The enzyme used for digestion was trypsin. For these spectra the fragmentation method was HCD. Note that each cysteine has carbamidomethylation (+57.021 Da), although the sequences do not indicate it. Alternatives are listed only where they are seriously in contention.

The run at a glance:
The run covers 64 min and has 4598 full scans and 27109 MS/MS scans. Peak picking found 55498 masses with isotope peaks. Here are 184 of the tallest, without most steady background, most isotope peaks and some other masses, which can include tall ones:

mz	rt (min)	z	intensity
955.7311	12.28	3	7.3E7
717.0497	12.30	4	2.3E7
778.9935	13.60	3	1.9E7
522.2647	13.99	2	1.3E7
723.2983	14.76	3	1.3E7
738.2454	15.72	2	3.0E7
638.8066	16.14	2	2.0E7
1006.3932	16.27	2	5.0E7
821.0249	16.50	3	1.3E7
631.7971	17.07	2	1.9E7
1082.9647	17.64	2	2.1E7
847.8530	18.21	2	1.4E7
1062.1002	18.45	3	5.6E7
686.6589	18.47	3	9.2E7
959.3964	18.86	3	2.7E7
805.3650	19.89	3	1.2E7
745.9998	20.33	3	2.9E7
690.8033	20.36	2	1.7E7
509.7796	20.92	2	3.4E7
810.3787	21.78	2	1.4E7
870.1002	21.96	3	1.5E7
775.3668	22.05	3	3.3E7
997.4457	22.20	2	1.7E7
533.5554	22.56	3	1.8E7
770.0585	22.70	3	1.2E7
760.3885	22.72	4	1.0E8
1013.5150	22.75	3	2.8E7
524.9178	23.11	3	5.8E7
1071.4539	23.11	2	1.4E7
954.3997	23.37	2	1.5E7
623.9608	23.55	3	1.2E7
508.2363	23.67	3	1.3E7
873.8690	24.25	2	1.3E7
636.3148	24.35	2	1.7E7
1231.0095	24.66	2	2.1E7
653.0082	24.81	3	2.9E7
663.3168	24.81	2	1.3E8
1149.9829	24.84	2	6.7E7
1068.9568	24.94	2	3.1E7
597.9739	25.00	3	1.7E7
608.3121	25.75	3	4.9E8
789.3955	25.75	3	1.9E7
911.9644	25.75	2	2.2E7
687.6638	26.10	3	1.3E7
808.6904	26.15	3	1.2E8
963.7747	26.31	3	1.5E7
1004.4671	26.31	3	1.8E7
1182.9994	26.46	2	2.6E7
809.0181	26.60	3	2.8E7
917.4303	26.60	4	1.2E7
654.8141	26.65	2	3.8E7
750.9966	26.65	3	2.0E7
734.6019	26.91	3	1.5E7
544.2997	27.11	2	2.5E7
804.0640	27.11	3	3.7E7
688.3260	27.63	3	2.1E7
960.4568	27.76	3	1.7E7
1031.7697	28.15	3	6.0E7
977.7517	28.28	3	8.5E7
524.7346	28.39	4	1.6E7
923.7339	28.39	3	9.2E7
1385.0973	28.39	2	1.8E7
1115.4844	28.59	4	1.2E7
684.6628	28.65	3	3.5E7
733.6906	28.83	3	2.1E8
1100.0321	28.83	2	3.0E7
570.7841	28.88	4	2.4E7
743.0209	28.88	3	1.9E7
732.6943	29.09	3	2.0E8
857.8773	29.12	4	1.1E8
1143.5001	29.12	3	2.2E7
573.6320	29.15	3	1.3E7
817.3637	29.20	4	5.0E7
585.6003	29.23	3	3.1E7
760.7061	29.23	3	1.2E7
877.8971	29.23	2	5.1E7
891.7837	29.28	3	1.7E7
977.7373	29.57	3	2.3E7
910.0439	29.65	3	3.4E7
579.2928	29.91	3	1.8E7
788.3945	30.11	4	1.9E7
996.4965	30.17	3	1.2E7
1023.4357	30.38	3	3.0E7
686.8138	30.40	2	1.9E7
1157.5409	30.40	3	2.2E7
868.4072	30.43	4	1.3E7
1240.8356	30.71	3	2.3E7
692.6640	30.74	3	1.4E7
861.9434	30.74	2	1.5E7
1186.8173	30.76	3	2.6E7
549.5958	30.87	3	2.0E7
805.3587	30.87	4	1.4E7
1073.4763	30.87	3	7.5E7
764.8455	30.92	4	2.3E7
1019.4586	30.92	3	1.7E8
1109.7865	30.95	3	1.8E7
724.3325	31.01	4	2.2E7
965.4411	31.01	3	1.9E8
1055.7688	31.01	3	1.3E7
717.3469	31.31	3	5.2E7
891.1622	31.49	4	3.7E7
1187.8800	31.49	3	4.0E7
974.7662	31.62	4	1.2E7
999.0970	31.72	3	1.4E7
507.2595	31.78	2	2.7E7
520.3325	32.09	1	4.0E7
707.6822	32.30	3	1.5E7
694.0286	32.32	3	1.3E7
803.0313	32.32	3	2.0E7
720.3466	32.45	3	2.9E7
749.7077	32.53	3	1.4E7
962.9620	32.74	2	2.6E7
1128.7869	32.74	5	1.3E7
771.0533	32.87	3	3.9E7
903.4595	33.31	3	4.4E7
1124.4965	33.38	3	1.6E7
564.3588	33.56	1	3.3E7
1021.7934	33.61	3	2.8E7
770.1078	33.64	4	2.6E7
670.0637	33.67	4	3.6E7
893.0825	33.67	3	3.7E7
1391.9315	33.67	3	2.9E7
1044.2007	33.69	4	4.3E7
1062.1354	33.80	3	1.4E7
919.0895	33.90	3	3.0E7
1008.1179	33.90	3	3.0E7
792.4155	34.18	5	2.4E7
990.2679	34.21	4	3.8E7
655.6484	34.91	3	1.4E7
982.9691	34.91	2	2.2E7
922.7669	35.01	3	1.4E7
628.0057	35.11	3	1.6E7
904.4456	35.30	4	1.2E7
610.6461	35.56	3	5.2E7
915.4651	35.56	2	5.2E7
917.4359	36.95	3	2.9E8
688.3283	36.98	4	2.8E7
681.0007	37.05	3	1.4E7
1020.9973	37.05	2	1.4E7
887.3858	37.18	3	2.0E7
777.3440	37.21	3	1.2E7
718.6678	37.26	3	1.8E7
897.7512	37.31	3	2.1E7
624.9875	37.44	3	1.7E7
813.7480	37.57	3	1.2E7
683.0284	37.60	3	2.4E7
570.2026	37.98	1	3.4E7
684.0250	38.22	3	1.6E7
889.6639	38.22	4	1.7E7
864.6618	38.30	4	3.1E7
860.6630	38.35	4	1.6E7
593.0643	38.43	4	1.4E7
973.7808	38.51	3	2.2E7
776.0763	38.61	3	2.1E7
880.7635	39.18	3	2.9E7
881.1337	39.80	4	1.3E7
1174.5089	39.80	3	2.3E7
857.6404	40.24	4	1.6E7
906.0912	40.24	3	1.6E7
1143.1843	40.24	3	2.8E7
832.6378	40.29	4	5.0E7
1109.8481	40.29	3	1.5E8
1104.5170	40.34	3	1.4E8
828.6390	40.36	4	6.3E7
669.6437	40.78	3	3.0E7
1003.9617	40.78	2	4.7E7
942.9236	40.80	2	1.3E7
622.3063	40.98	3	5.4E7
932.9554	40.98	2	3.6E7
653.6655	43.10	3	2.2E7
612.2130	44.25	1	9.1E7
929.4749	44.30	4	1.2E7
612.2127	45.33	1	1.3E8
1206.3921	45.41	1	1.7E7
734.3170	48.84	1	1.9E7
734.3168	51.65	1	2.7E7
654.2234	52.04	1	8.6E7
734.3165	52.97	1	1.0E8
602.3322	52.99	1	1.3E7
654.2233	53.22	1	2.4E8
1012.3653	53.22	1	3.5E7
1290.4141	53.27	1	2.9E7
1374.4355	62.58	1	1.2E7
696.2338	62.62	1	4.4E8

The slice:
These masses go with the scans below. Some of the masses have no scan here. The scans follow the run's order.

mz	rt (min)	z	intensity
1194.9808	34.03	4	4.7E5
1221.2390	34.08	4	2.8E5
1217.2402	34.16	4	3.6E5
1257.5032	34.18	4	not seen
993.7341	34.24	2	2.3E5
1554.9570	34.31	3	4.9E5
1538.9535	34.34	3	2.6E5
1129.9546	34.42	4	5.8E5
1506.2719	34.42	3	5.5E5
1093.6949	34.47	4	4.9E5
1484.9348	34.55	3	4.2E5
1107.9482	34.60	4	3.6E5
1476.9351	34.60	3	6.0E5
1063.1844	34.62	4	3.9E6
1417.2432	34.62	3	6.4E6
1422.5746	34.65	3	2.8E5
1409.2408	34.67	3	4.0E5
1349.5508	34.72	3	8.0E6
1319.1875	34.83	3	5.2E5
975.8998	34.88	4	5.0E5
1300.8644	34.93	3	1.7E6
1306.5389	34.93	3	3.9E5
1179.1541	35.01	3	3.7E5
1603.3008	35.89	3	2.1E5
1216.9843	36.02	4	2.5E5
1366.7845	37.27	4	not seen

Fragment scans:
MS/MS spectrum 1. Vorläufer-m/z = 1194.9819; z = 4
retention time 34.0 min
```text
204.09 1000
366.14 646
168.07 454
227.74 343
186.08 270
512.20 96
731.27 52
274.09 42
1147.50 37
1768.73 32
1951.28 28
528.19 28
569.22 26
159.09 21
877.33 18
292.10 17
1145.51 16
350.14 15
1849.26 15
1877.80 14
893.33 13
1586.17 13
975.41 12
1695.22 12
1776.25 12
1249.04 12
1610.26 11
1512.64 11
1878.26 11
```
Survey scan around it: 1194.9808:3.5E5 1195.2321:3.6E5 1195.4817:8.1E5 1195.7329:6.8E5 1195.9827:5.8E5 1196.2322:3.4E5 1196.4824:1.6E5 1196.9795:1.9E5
Peaks accounted for: no assignments
ID: no confident match

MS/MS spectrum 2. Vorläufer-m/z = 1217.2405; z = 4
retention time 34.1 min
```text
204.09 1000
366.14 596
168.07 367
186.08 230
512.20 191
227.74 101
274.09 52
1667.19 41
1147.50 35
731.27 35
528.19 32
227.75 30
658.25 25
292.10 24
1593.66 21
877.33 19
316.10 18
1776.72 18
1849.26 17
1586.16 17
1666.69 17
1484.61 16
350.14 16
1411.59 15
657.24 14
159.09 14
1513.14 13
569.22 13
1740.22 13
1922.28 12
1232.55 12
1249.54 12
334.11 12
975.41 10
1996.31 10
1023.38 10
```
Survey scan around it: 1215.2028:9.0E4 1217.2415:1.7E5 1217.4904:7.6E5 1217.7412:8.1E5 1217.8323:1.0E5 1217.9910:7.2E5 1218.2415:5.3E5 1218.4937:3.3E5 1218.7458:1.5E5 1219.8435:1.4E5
Peaks accounted for: no assignments
ID: unknown

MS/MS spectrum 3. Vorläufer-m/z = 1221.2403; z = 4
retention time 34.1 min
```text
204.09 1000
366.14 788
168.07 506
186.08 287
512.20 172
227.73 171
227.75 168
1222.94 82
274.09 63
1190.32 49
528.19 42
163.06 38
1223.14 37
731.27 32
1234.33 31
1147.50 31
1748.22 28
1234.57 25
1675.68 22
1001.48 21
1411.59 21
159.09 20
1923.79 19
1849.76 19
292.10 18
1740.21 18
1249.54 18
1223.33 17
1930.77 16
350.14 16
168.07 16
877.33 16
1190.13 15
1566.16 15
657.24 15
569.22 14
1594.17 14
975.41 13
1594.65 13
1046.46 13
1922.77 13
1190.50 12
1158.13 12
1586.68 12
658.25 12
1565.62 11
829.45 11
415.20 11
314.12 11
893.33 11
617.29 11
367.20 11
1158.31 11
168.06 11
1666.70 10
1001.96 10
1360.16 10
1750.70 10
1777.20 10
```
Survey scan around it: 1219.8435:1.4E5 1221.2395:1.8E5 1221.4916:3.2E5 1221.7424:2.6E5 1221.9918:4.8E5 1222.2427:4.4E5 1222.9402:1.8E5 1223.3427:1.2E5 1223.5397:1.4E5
Peaks accounted for: no assignments
ID: no peptide assigned

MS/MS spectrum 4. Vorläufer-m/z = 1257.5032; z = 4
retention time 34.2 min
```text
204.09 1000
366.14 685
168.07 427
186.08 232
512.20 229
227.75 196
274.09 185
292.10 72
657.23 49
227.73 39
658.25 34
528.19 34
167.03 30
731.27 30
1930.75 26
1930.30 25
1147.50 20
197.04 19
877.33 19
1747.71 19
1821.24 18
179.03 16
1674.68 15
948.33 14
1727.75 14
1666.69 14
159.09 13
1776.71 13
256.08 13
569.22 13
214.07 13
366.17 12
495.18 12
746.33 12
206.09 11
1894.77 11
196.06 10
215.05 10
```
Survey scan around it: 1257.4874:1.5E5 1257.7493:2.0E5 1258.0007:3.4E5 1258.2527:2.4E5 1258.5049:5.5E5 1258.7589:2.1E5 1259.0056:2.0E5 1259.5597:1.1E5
Peaks accounted for: no assignments
ID: unidentified

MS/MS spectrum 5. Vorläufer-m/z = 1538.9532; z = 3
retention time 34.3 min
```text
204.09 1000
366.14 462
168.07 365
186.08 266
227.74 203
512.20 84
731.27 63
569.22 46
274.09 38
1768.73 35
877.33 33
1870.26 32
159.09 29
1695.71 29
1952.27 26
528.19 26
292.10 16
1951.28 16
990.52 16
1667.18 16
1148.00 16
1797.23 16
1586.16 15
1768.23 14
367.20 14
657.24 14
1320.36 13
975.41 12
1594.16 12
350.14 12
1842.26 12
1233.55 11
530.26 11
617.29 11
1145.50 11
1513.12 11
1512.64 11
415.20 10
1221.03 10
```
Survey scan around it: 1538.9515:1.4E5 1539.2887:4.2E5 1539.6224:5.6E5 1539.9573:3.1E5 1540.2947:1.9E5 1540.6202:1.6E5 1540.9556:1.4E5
Peaks accounted for: no assignments
ID: unassigned

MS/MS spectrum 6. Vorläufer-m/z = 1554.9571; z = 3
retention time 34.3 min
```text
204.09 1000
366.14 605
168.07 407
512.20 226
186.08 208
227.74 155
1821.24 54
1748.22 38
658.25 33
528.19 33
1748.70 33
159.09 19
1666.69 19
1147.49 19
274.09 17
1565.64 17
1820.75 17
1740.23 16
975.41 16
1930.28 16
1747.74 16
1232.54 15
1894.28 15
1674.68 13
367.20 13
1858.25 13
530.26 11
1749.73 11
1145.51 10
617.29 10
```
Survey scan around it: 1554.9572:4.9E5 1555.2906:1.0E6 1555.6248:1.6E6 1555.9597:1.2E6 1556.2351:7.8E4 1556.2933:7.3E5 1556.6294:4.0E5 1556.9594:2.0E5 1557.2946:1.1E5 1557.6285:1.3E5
Peaks accounted for: no assignments
ID: no confident match

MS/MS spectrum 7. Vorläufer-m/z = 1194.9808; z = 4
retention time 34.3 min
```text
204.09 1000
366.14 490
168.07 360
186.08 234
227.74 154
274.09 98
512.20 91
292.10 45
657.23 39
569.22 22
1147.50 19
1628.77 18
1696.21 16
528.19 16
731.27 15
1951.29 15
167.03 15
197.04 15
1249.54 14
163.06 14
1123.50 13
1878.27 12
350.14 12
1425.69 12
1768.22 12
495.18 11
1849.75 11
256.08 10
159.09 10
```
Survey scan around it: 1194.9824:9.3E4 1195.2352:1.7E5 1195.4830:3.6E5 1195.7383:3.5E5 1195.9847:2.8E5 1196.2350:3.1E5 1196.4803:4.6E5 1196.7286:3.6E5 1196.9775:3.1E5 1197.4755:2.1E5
Peaks accounted for: no assignments
ID: unknown

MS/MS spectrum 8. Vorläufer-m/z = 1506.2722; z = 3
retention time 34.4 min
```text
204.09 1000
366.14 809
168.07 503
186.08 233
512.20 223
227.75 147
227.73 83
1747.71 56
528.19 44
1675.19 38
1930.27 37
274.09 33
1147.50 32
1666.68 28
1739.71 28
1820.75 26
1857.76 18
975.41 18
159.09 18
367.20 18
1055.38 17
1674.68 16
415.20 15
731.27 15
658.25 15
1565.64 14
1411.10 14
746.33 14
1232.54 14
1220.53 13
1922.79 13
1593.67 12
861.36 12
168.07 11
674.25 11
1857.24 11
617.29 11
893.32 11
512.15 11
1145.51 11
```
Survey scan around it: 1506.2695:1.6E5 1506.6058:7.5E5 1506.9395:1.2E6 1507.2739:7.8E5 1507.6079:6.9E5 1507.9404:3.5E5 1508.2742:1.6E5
Peaks accounted for:
- 367.20: y3+
- 617.29: y5+
- 746.33: y6+
- 861.36: y7+
- 975.41: y8+
- 1145.51: y10+
- 1232.54: y11+
- 415.20: b3+
- 168.07: ox HexNAc-2H2O
- 186.08: ox HexNAc-H2O
- 204.09: ox HexNAc
- 366.14: ox HexHexNAc
- 512.20: ox HexHexNAcFuc
- 528.19: ox Hex2HexNAc
- 1147.50: Y1++
- 1220.53: Y1+Fuc++
- 1411.10: Y4++
- 159.09: imm(W)
ID: LDWLGNCSGLNDESYGYK plus an N-glycan near 2426 Da; its composition is open, probable

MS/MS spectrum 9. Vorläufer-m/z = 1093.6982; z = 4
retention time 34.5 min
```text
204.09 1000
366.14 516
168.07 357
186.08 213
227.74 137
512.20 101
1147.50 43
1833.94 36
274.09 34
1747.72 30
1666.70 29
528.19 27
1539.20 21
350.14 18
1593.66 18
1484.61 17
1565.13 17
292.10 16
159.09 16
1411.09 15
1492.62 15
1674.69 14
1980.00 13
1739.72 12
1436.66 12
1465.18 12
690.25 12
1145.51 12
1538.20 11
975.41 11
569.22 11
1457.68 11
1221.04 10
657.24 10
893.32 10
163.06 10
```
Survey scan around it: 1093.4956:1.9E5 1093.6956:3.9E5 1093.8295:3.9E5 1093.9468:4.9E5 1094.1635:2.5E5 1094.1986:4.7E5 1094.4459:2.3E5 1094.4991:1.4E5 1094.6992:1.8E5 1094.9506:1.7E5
Peaks accounted for: no assignments
ID: unassigned

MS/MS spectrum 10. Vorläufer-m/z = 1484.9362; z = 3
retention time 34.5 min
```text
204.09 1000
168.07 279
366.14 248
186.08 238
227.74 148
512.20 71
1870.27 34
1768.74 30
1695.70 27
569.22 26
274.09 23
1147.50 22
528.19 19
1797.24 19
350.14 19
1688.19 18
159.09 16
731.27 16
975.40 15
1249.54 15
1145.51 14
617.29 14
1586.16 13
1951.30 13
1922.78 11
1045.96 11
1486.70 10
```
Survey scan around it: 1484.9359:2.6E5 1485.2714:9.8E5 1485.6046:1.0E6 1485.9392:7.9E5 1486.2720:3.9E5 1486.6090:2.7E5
Peaks accounted for: no assignments
ID: unassigned

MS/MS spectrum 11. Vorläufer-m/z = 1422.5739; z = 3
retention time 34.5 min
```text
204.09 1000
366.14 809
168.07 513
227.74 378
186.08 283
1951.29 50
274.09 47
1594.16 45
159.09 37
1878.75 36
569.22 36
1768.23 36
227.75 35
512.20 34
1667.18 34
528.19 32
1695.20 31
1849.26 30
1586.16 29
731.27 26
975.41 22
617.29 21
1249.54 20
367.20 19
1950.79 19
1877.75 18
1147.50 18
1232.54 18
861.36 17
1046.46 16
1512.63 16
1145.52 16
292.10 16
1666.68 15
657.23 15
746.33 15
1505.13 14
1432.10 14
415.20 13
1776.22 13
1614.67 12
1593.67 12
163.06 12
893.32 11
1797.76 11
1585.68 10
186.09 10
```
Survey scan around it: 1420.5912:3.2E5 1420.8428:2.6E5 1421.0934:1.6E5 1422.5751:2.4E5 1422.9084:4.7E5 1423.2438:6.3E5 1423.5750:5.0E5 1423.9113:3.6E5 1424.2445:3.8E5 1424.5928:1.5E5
Peaks accounted for: no assignments
ID: not identified

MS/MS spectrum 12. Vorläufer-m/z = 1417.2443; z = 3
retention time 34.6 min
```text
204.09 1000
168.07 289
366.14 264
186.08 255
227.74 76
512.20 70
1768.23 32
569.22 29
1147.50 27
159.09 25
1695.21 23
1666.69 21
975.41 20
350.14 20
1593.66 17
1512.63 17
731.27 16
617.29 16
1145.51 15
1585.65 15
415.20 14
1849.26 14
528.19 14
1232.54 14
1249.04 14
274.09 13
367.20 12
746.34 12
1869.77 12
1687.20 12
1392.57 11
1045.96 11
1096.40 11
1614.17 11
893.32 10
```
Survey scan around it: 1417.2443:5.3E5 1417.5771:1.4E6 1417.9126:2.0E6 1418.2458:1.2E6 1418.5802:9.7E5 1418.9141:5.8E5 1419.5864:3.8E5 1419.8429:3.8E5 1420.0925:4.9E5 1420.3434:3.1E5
Peaks accounted for:
- 367.20: y3+
- 617.29: y5+
- 746.34: y6+
- 975.41: y8+
- 1145.51: y10+
- 1232.54: y11+
- 1392.57: y12+
- 415.20: b3+
- 168.07: ox HexNAc-2H2O
- 186.08: ox HexNAc-H2O
- 204.09: ox HexNAc
- 366.14: ox HexHexNAc
- 512.20: ox HexHexNAcFuc
- 528.19: ox Hex2HexNAc
- 1045.96: Y0++
- 1147.50: Y1++
- 1249.04: Y2++
- 159.09: imm(W)
ID: LDWLGNCSGLNDESYGYK carrying about 2159 Da of N-glycan of unsettled composition, probable

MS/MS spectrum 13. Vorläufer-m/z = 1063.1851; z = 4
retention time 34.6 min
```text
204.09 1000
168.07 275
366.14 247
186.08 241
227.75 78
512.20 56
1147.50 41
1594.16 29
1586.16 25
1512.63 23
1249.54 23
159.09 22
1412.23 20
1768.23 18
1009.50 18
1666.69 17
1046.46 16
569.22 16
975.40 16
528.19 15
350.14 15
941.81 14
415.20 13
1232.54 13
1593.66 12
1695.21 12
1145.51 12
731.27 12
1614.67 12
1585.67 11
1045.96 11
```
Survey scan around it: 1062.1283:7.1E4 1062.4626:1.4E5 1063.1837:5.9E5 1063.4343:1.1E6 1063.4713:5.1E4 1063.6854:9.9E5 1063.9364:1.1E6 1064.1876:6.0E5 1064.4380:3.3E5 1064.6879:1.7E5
Peaks accounted for:
- 975.40: y8+
- 1145.51: y10+
- 1232.54: y11+
- 415.20: b3+
- 168.07: ox HexNAc-2H2O
- 186.08: ox HexNAc-H2O
- 204.09: ox HexNAc
- 366.14: ox HexHexNAc
- 512.20: ox HexHexNAcFuc
- 528.19: ox Hex2HexNAc
- 1045.96: Y0++
- 1147.50: Y1++
- 159.09: imm(W)
- 1046.46: Y0++ isotope
ID: LDWLGNCSGLNDESYGYK carrying about 2159 Da of N-glycan of unsettled composition, probable

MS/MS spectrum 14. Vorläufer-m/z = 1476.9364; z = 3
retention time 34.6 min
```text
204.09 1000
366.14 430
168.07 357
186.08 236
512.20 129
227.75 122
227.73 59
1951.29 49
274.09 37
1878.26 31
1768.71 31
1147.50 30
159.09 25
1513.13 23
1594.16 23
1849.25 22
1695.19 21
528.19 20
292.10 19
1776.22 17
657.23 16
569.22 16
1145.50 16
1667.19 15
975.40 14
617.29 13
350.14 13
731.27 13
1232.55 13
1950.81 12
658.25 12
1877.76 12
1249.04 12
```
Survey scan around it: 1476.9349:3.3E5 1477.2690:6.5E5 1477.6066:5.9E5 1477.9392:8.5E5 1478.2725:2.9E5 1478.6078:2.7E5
Peaks accounted for:
- 617.29: y5+
- 975.40: y8+
- 1145.50: y10+
- 1232.55: y11+
- 168.07: ox HexNAc-2H2O
- 186.08: ox HexNAc-H2O
- 204.09: ox HexNAc
- 366.14: ox HexHexNAc
- 512.20: ox HexHexNAcFuc
- 528.19: ox Hex2HexNAc
- 1147.50: Y1++
- 1249.04: Y2++
- 159.09: imm(W)
ID: LDWLGNCSGLNDESYGYK, glycosylated (about 2337 Da of glycan, composition uncertain), taking the precursor as the M+1 isotope peak, probable

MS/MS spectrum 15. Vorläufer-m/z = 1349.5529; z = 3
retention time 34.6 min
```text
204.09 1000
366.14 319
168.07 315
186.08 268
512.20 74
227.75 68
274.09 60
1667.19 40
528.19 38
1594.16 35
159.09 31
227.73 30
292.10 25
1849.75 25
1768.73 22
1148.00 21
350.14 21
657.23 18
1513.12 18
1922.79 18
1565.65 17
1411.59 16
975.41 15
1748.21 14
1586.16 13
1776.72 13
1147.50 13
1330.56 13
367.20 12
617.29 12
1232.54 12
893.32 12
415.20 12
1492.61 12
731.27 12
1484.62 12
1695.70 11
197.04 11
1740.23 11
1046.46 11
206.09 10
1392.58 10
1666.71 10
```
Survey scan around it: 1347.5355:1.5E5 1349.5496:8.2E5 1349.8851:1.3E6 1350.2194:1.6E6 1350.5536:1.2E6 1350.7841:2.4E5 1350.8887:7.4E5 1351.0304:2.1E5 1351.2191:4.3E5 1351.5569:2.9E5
Peaks accounted for: no assignments
ID: none found

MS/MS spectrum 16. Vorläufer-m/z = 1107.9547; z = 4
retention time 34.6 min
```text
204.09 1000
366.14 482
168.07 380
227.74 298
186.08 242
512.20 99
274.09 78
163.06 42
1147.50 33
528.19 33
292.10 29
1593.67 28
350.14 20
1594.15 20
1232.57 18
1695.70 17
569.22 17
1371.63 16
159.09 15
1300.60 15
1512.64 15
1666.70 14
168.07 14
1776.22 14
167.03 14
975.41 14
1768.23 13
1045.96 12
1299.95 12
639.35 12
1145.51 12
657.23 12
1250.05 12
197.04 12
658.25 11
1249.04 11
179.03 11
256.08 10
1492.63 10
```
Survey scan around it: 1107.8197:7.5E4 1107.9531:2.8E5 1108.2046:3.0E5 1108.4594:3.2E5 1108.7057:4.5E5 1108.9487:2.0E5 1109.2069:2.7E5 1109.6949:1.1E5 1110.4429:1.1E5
Peaks accounted for: no assignments
ID: unidentified

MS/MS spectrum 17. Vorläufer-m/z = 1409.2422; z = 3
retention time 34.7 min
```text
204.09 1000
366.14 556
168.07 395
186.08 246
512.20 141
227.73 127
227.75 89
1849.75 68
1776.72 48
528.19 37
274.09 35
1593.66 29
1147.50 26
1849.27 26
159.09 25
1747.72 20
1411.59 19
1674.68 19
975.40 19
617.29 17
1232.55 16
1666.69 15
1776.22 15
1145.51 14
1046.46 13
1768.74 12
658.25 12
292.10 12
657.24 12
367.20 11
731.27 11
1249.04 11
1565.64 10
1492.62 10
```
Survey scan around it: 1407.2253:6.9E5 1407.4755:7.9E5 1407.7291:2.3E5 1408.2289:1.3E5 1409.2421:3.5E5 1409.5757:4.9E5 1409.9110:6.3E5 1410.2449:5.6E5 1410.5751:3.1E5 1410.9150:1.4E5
Peaks accounted for:
- 367.20: y3+
- 617.29: y5+
- 975.40: y8+
- 1145.51: y10+
- 1232.55: y11+
- 168.07: ox HexNAc-2H2O
- 186.08: ox HexNAc-H2O
- 204.09: ox HexNAc
- 366.14: ox HexHexNAc
- 512.20: ox HexHexNAcFuc
- 528.19: ox Hex2HexNAc
- 1147.50: Y1++
- 1249.04: Y2++
- 159.09: imm(W)
ID: LDWLGNCSGLNDESYGYK, glycosylated (about 2134 Da of glycan, composition uncertain), taking the precursor as the M+1 isotope peak, probable

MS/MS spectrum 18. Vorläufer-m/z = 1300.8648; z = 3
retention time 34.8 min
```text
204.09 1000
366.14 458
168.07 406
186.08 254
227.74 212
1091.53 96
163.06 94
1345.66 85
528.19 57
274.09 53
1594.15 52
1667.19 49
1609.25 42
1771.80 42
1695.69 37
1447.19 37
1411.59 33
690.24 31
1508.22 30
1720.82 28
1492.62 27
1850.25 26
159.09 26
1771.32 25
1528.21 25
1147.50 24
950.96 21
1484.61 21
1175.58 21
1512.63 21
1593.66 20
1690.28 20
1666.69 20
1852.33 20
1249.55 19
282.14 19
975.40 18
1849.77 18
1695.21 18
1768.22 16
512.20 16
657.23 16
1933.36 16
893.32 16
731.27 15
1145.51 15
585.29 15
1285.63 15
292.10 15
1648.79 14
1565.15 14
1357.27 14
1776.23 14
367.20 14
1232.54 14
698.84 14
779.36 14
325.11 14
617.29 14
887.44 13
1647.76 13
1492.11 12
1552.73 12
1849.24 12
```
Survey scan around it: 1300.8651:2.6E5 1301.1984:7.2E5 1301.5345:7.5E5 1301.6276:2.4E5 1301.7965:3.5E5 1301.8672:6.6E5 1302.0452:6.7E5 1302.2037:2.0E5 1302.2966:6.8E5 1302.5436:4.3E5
Peaks accounted for:
- 367.20: y3+
- 617.29: y5+
- 975.40: y8+
- 1145.51: y10+
- 1232.54: y11+
- 168.07: ox HexNAc-2H2O
- 186.08: ox HexNAc-H2O
- 204.09: ox HexNAc
- 366.14: ox HexHexNAc
- 512.20: ox HexHexNAcFuc
- 528.19: ox Hex2HexNAc
- 1147.50: Y1++
- 1492.11: Y5++
- 159.09: imm(W)
- 1492.62: Y5++ isotope
ID: LDWLGNCSGLNDESYGYK, glycosylated (about 1810 Da of glycan, composition uncertain), probable

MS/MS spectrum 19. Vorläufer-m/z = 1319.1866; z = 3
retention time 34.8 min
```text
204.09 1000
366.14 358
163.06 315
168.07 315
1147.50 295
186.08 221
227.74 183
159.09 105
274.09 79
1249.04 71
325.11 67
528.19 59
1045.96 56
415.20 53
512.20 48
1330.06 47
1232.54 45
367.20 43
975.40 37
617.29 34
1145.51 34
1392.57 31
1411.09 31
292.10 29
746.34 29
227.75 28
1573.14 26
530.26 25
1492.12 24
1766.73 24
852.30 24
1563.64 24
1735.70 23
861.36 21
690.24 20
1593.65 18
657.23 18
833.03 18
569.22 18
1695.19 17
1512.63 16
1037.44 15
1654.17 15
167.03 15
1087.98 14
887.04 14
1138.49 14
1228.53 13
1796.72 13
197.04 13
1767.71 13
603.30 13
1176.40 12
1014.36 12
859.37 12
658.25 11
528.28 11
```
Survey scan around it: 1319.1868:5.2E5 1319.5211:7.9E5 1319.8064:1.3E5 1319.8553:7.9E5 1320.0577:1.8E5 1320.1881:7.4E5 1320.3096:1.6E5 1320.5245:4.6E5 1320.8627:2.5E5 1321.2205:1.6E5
Peaks accounted for:
- 367.20: y3+
- 530.26: y4+
- 617.29: y5+
- 746.34: y6+
- 861.36: y7+
- 975.40: y8+
- 1145.51: y10+
- 1232.54: y11+
- 1392.57: y12+
- 1563.64: y14+
- 415.20: b3+
- 528.28: b4+
- 859.37: b7+
- 168.07: ox HexNAc-2H2O
- 186.08: ox HexNAc-H2O
- 204.09: ox HexNAc
- 366.14: ox HexHexNAc
- 528.19: ox Hex2HexNAc
- 833.03: Y2+++
- 887.04: Y3+++
- 1045.96: Y0++
- 1147.50: Y1++
- 1249.04: Y2++
- 1330.06: Y3++
- 1411.09: Y4++
- 1492.12: Y5++
- 159.09: imm(W)
ID: LDWLGNCSGLNDESYGYK plus an N-glycan near 1865 Da; its composition is open, probable

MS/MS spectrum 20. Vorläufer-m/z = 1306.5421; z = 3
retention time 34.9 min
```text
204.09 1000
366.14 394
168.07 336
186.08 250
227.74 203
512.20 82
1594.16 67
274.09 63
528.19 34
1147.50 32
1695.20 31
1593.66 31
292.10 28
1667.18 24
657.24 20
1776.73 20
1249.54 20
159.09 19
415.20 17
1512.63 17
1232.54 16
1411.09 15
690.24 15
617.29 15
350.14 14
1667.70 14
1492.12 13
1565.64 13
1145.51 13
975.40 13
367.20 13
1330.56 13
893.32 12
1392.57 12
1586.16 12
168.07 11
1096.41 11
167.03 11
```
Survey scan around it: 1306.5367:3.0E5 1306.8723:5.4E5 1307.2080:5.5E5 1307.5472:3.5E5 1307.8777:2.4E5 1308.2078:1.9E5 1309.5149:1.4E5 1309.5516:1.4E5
Peaks accounted for:
- 367.20: y3+
- 617.29: y5+
- 975.40: y8+
- 1145.51: y10+
- 1232.54: y11+
- 1392.57: y12+
- 415.20: b3+
- 168.07: ox HexNAc-2H2O
- 186.08: ox HexNAc-H2O
- 204.09: ox HexNAc
- 366.14: ox HexHexNAc
- 528.19: ox Hex2HexNAc
- 1147.50: Y1++
- 1411.09: Y4++
- 1492.12: Y5++
- 159.09: imm(W)
ID: LDWLGNCSGLNDESYGYK plus an N-glycan near 1826 Da; its composition is open, taking the precursor as the M+1 isotope peak, probable

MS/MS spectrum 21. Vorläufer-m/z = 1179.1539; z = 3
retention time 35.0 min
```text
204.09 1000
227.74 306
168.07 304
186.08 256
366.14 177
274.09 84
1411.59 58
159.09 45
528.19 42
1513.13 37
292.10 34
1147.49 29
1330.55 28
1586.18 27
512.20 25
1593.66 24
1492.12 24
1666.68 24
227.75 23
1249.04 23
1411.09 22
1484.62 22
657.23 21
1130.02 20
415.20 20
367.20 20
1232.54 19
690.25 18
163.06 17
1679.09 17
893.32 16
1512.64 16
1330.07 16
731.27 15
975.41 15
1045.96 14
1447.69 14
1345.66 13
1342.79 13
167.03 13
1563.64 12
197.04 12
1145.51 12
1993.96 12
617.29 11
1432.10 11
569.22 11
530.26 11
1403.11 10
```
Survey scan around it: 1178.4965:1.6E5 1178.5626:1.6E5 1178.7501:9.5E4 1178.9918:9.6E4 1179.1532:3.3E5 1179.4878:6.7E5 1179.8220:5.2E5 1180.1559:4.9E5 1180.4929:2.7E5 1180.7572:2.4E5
Peaks accounted for:
- 367.20: y3+
- 530.26: y4+
- 617.29: y5+
- 975.41: y8+
- 1145.51: y10+
- 1232.54: y11+
- 1563.64: y14+
- 415.20: b3+
- 168.07: ox HexNAc-2H2O
- 186.08: ox HexNAc-H2O
- 204.09: ox HexNAc
- 366.14: ox HexHexNAc
- 512.20: ox HexHexNAcFuc
- 528.19: ox Hex2HexNAc
- 1045.96: Y0++
- 1147.49: Y1++
- 1249.04: Y2++
- 1330.07: Y3++
- 1411.09: Y4++
- 1492.12: Y5++
- 159.09: imm(W)
- 1411.59: Y4++ isotope
ID: LDWLGNCSGLNDESYGYK, glycosylated (about 1445 Da of glycan, composition uncertain), probable

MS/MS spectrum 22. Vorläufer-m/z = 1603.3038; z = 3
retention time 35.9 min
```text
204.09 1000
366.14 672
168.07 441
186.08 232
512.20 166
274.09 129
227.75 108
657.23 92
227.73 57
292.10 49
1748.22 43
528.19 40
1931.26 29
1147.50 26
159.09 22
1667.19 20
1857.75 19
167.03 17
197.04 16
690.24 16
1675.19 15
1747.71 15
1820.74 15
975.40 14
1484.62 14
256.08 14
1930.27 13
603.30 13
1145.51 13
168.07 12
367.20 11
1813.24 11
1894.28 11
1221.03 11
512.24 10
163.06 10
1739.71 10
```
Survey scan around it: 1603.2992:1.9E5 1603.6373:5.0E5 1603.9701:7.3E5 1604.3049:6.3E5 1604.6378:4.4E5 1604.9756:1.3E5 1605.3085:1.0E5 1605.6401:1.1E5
Peaks accounted for: no assignments
ID: unknown

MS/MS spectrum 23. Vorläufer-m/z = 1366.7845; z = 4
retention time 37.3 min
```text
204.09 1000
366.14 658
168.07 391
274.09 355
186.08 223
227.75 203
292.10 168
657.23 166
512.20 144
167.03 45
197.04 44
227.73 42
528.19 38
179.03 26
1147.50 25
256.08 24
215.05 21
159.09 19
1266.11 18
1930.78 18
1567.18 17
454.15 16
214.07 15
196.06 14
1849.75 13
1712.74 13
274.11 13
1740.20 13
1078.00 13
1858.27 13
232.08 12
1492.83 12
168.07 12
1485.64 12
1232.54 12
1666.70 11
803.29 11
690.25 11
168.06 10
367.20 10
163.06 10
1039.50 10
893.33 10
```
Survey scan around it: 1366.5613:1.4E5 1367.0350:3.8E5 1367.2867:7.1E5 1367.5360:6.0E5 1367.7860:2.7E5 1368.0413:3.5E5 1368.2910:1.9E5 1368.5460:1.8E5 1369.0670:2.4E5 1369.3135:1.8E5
Peaks accounted for: no assignments
ID: not identified

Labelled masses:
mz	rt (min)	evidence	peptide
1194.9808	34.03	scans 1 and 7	no label
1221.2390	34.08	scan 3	no label
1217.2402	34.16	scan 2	no label
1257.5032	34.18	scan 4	no label
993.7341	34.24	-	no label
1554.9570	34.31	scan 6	no label
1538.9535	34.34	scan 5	no label
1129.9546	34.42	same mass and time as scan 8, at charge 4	LDWLGNCSGLNDESYGYK, glycosylated (about 2426 Da of glycan, composition uncertain)
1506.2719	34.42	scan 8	LDWLGNCSGLNDESYGYK, glycosylated (about 2426 Da of glycan, composition uncertain)
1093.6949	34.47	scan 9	no label
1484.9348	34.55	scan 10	no label
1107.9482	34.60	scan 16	no label
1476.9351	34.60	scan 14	LDWLGNCSGLNDESYGYK with an N-glycan of about 2337 Da, composition not settled, taking the precursor as the M+1 isotope peak
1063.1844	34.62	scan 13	LDWLGNCSGLNDESYGYK plus an N-glycan near 2159 Da; its composition is open
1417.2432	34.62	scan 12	LDWLGNCSGLNDESYGYK with an N-glycan of about 2159 Da, composition not settled
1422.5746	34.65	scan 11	no label
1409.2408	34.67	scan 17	LDWLGNCSGLNDESYGYK, glycosylated (about 2134 Da of glycan, composition uncertain), taking the precursor as the M+1 isotope peak
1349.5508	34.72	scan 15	no label
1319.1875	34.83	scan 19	LDWLGNCSGLNDESYGYK with an N-glycan of about 1865 Da, composition not settled
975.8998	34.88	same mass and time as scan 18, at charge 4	LDWLGNCSGLNDESYGYK, glycosylated (about 1810 Da of glycan, composition uncertain)
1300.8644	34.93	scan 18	LDWLGNCSGLNDESYGYK plus an N-glycan near 1810 Da; its composition is open
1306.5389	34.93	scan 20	LDWLGNCSGLNDESYGYK carrying about 1826 Da of N-glycan of unsettled composition, taking the precursor as the M+1 isotope peak
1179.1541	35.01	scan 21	LDWLGNCSGLNDESYGYK carrying about 1445 Da of N-glycan of unsettled composition
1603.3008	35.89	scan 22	no label
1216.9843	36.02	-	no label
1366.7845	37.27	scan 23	no label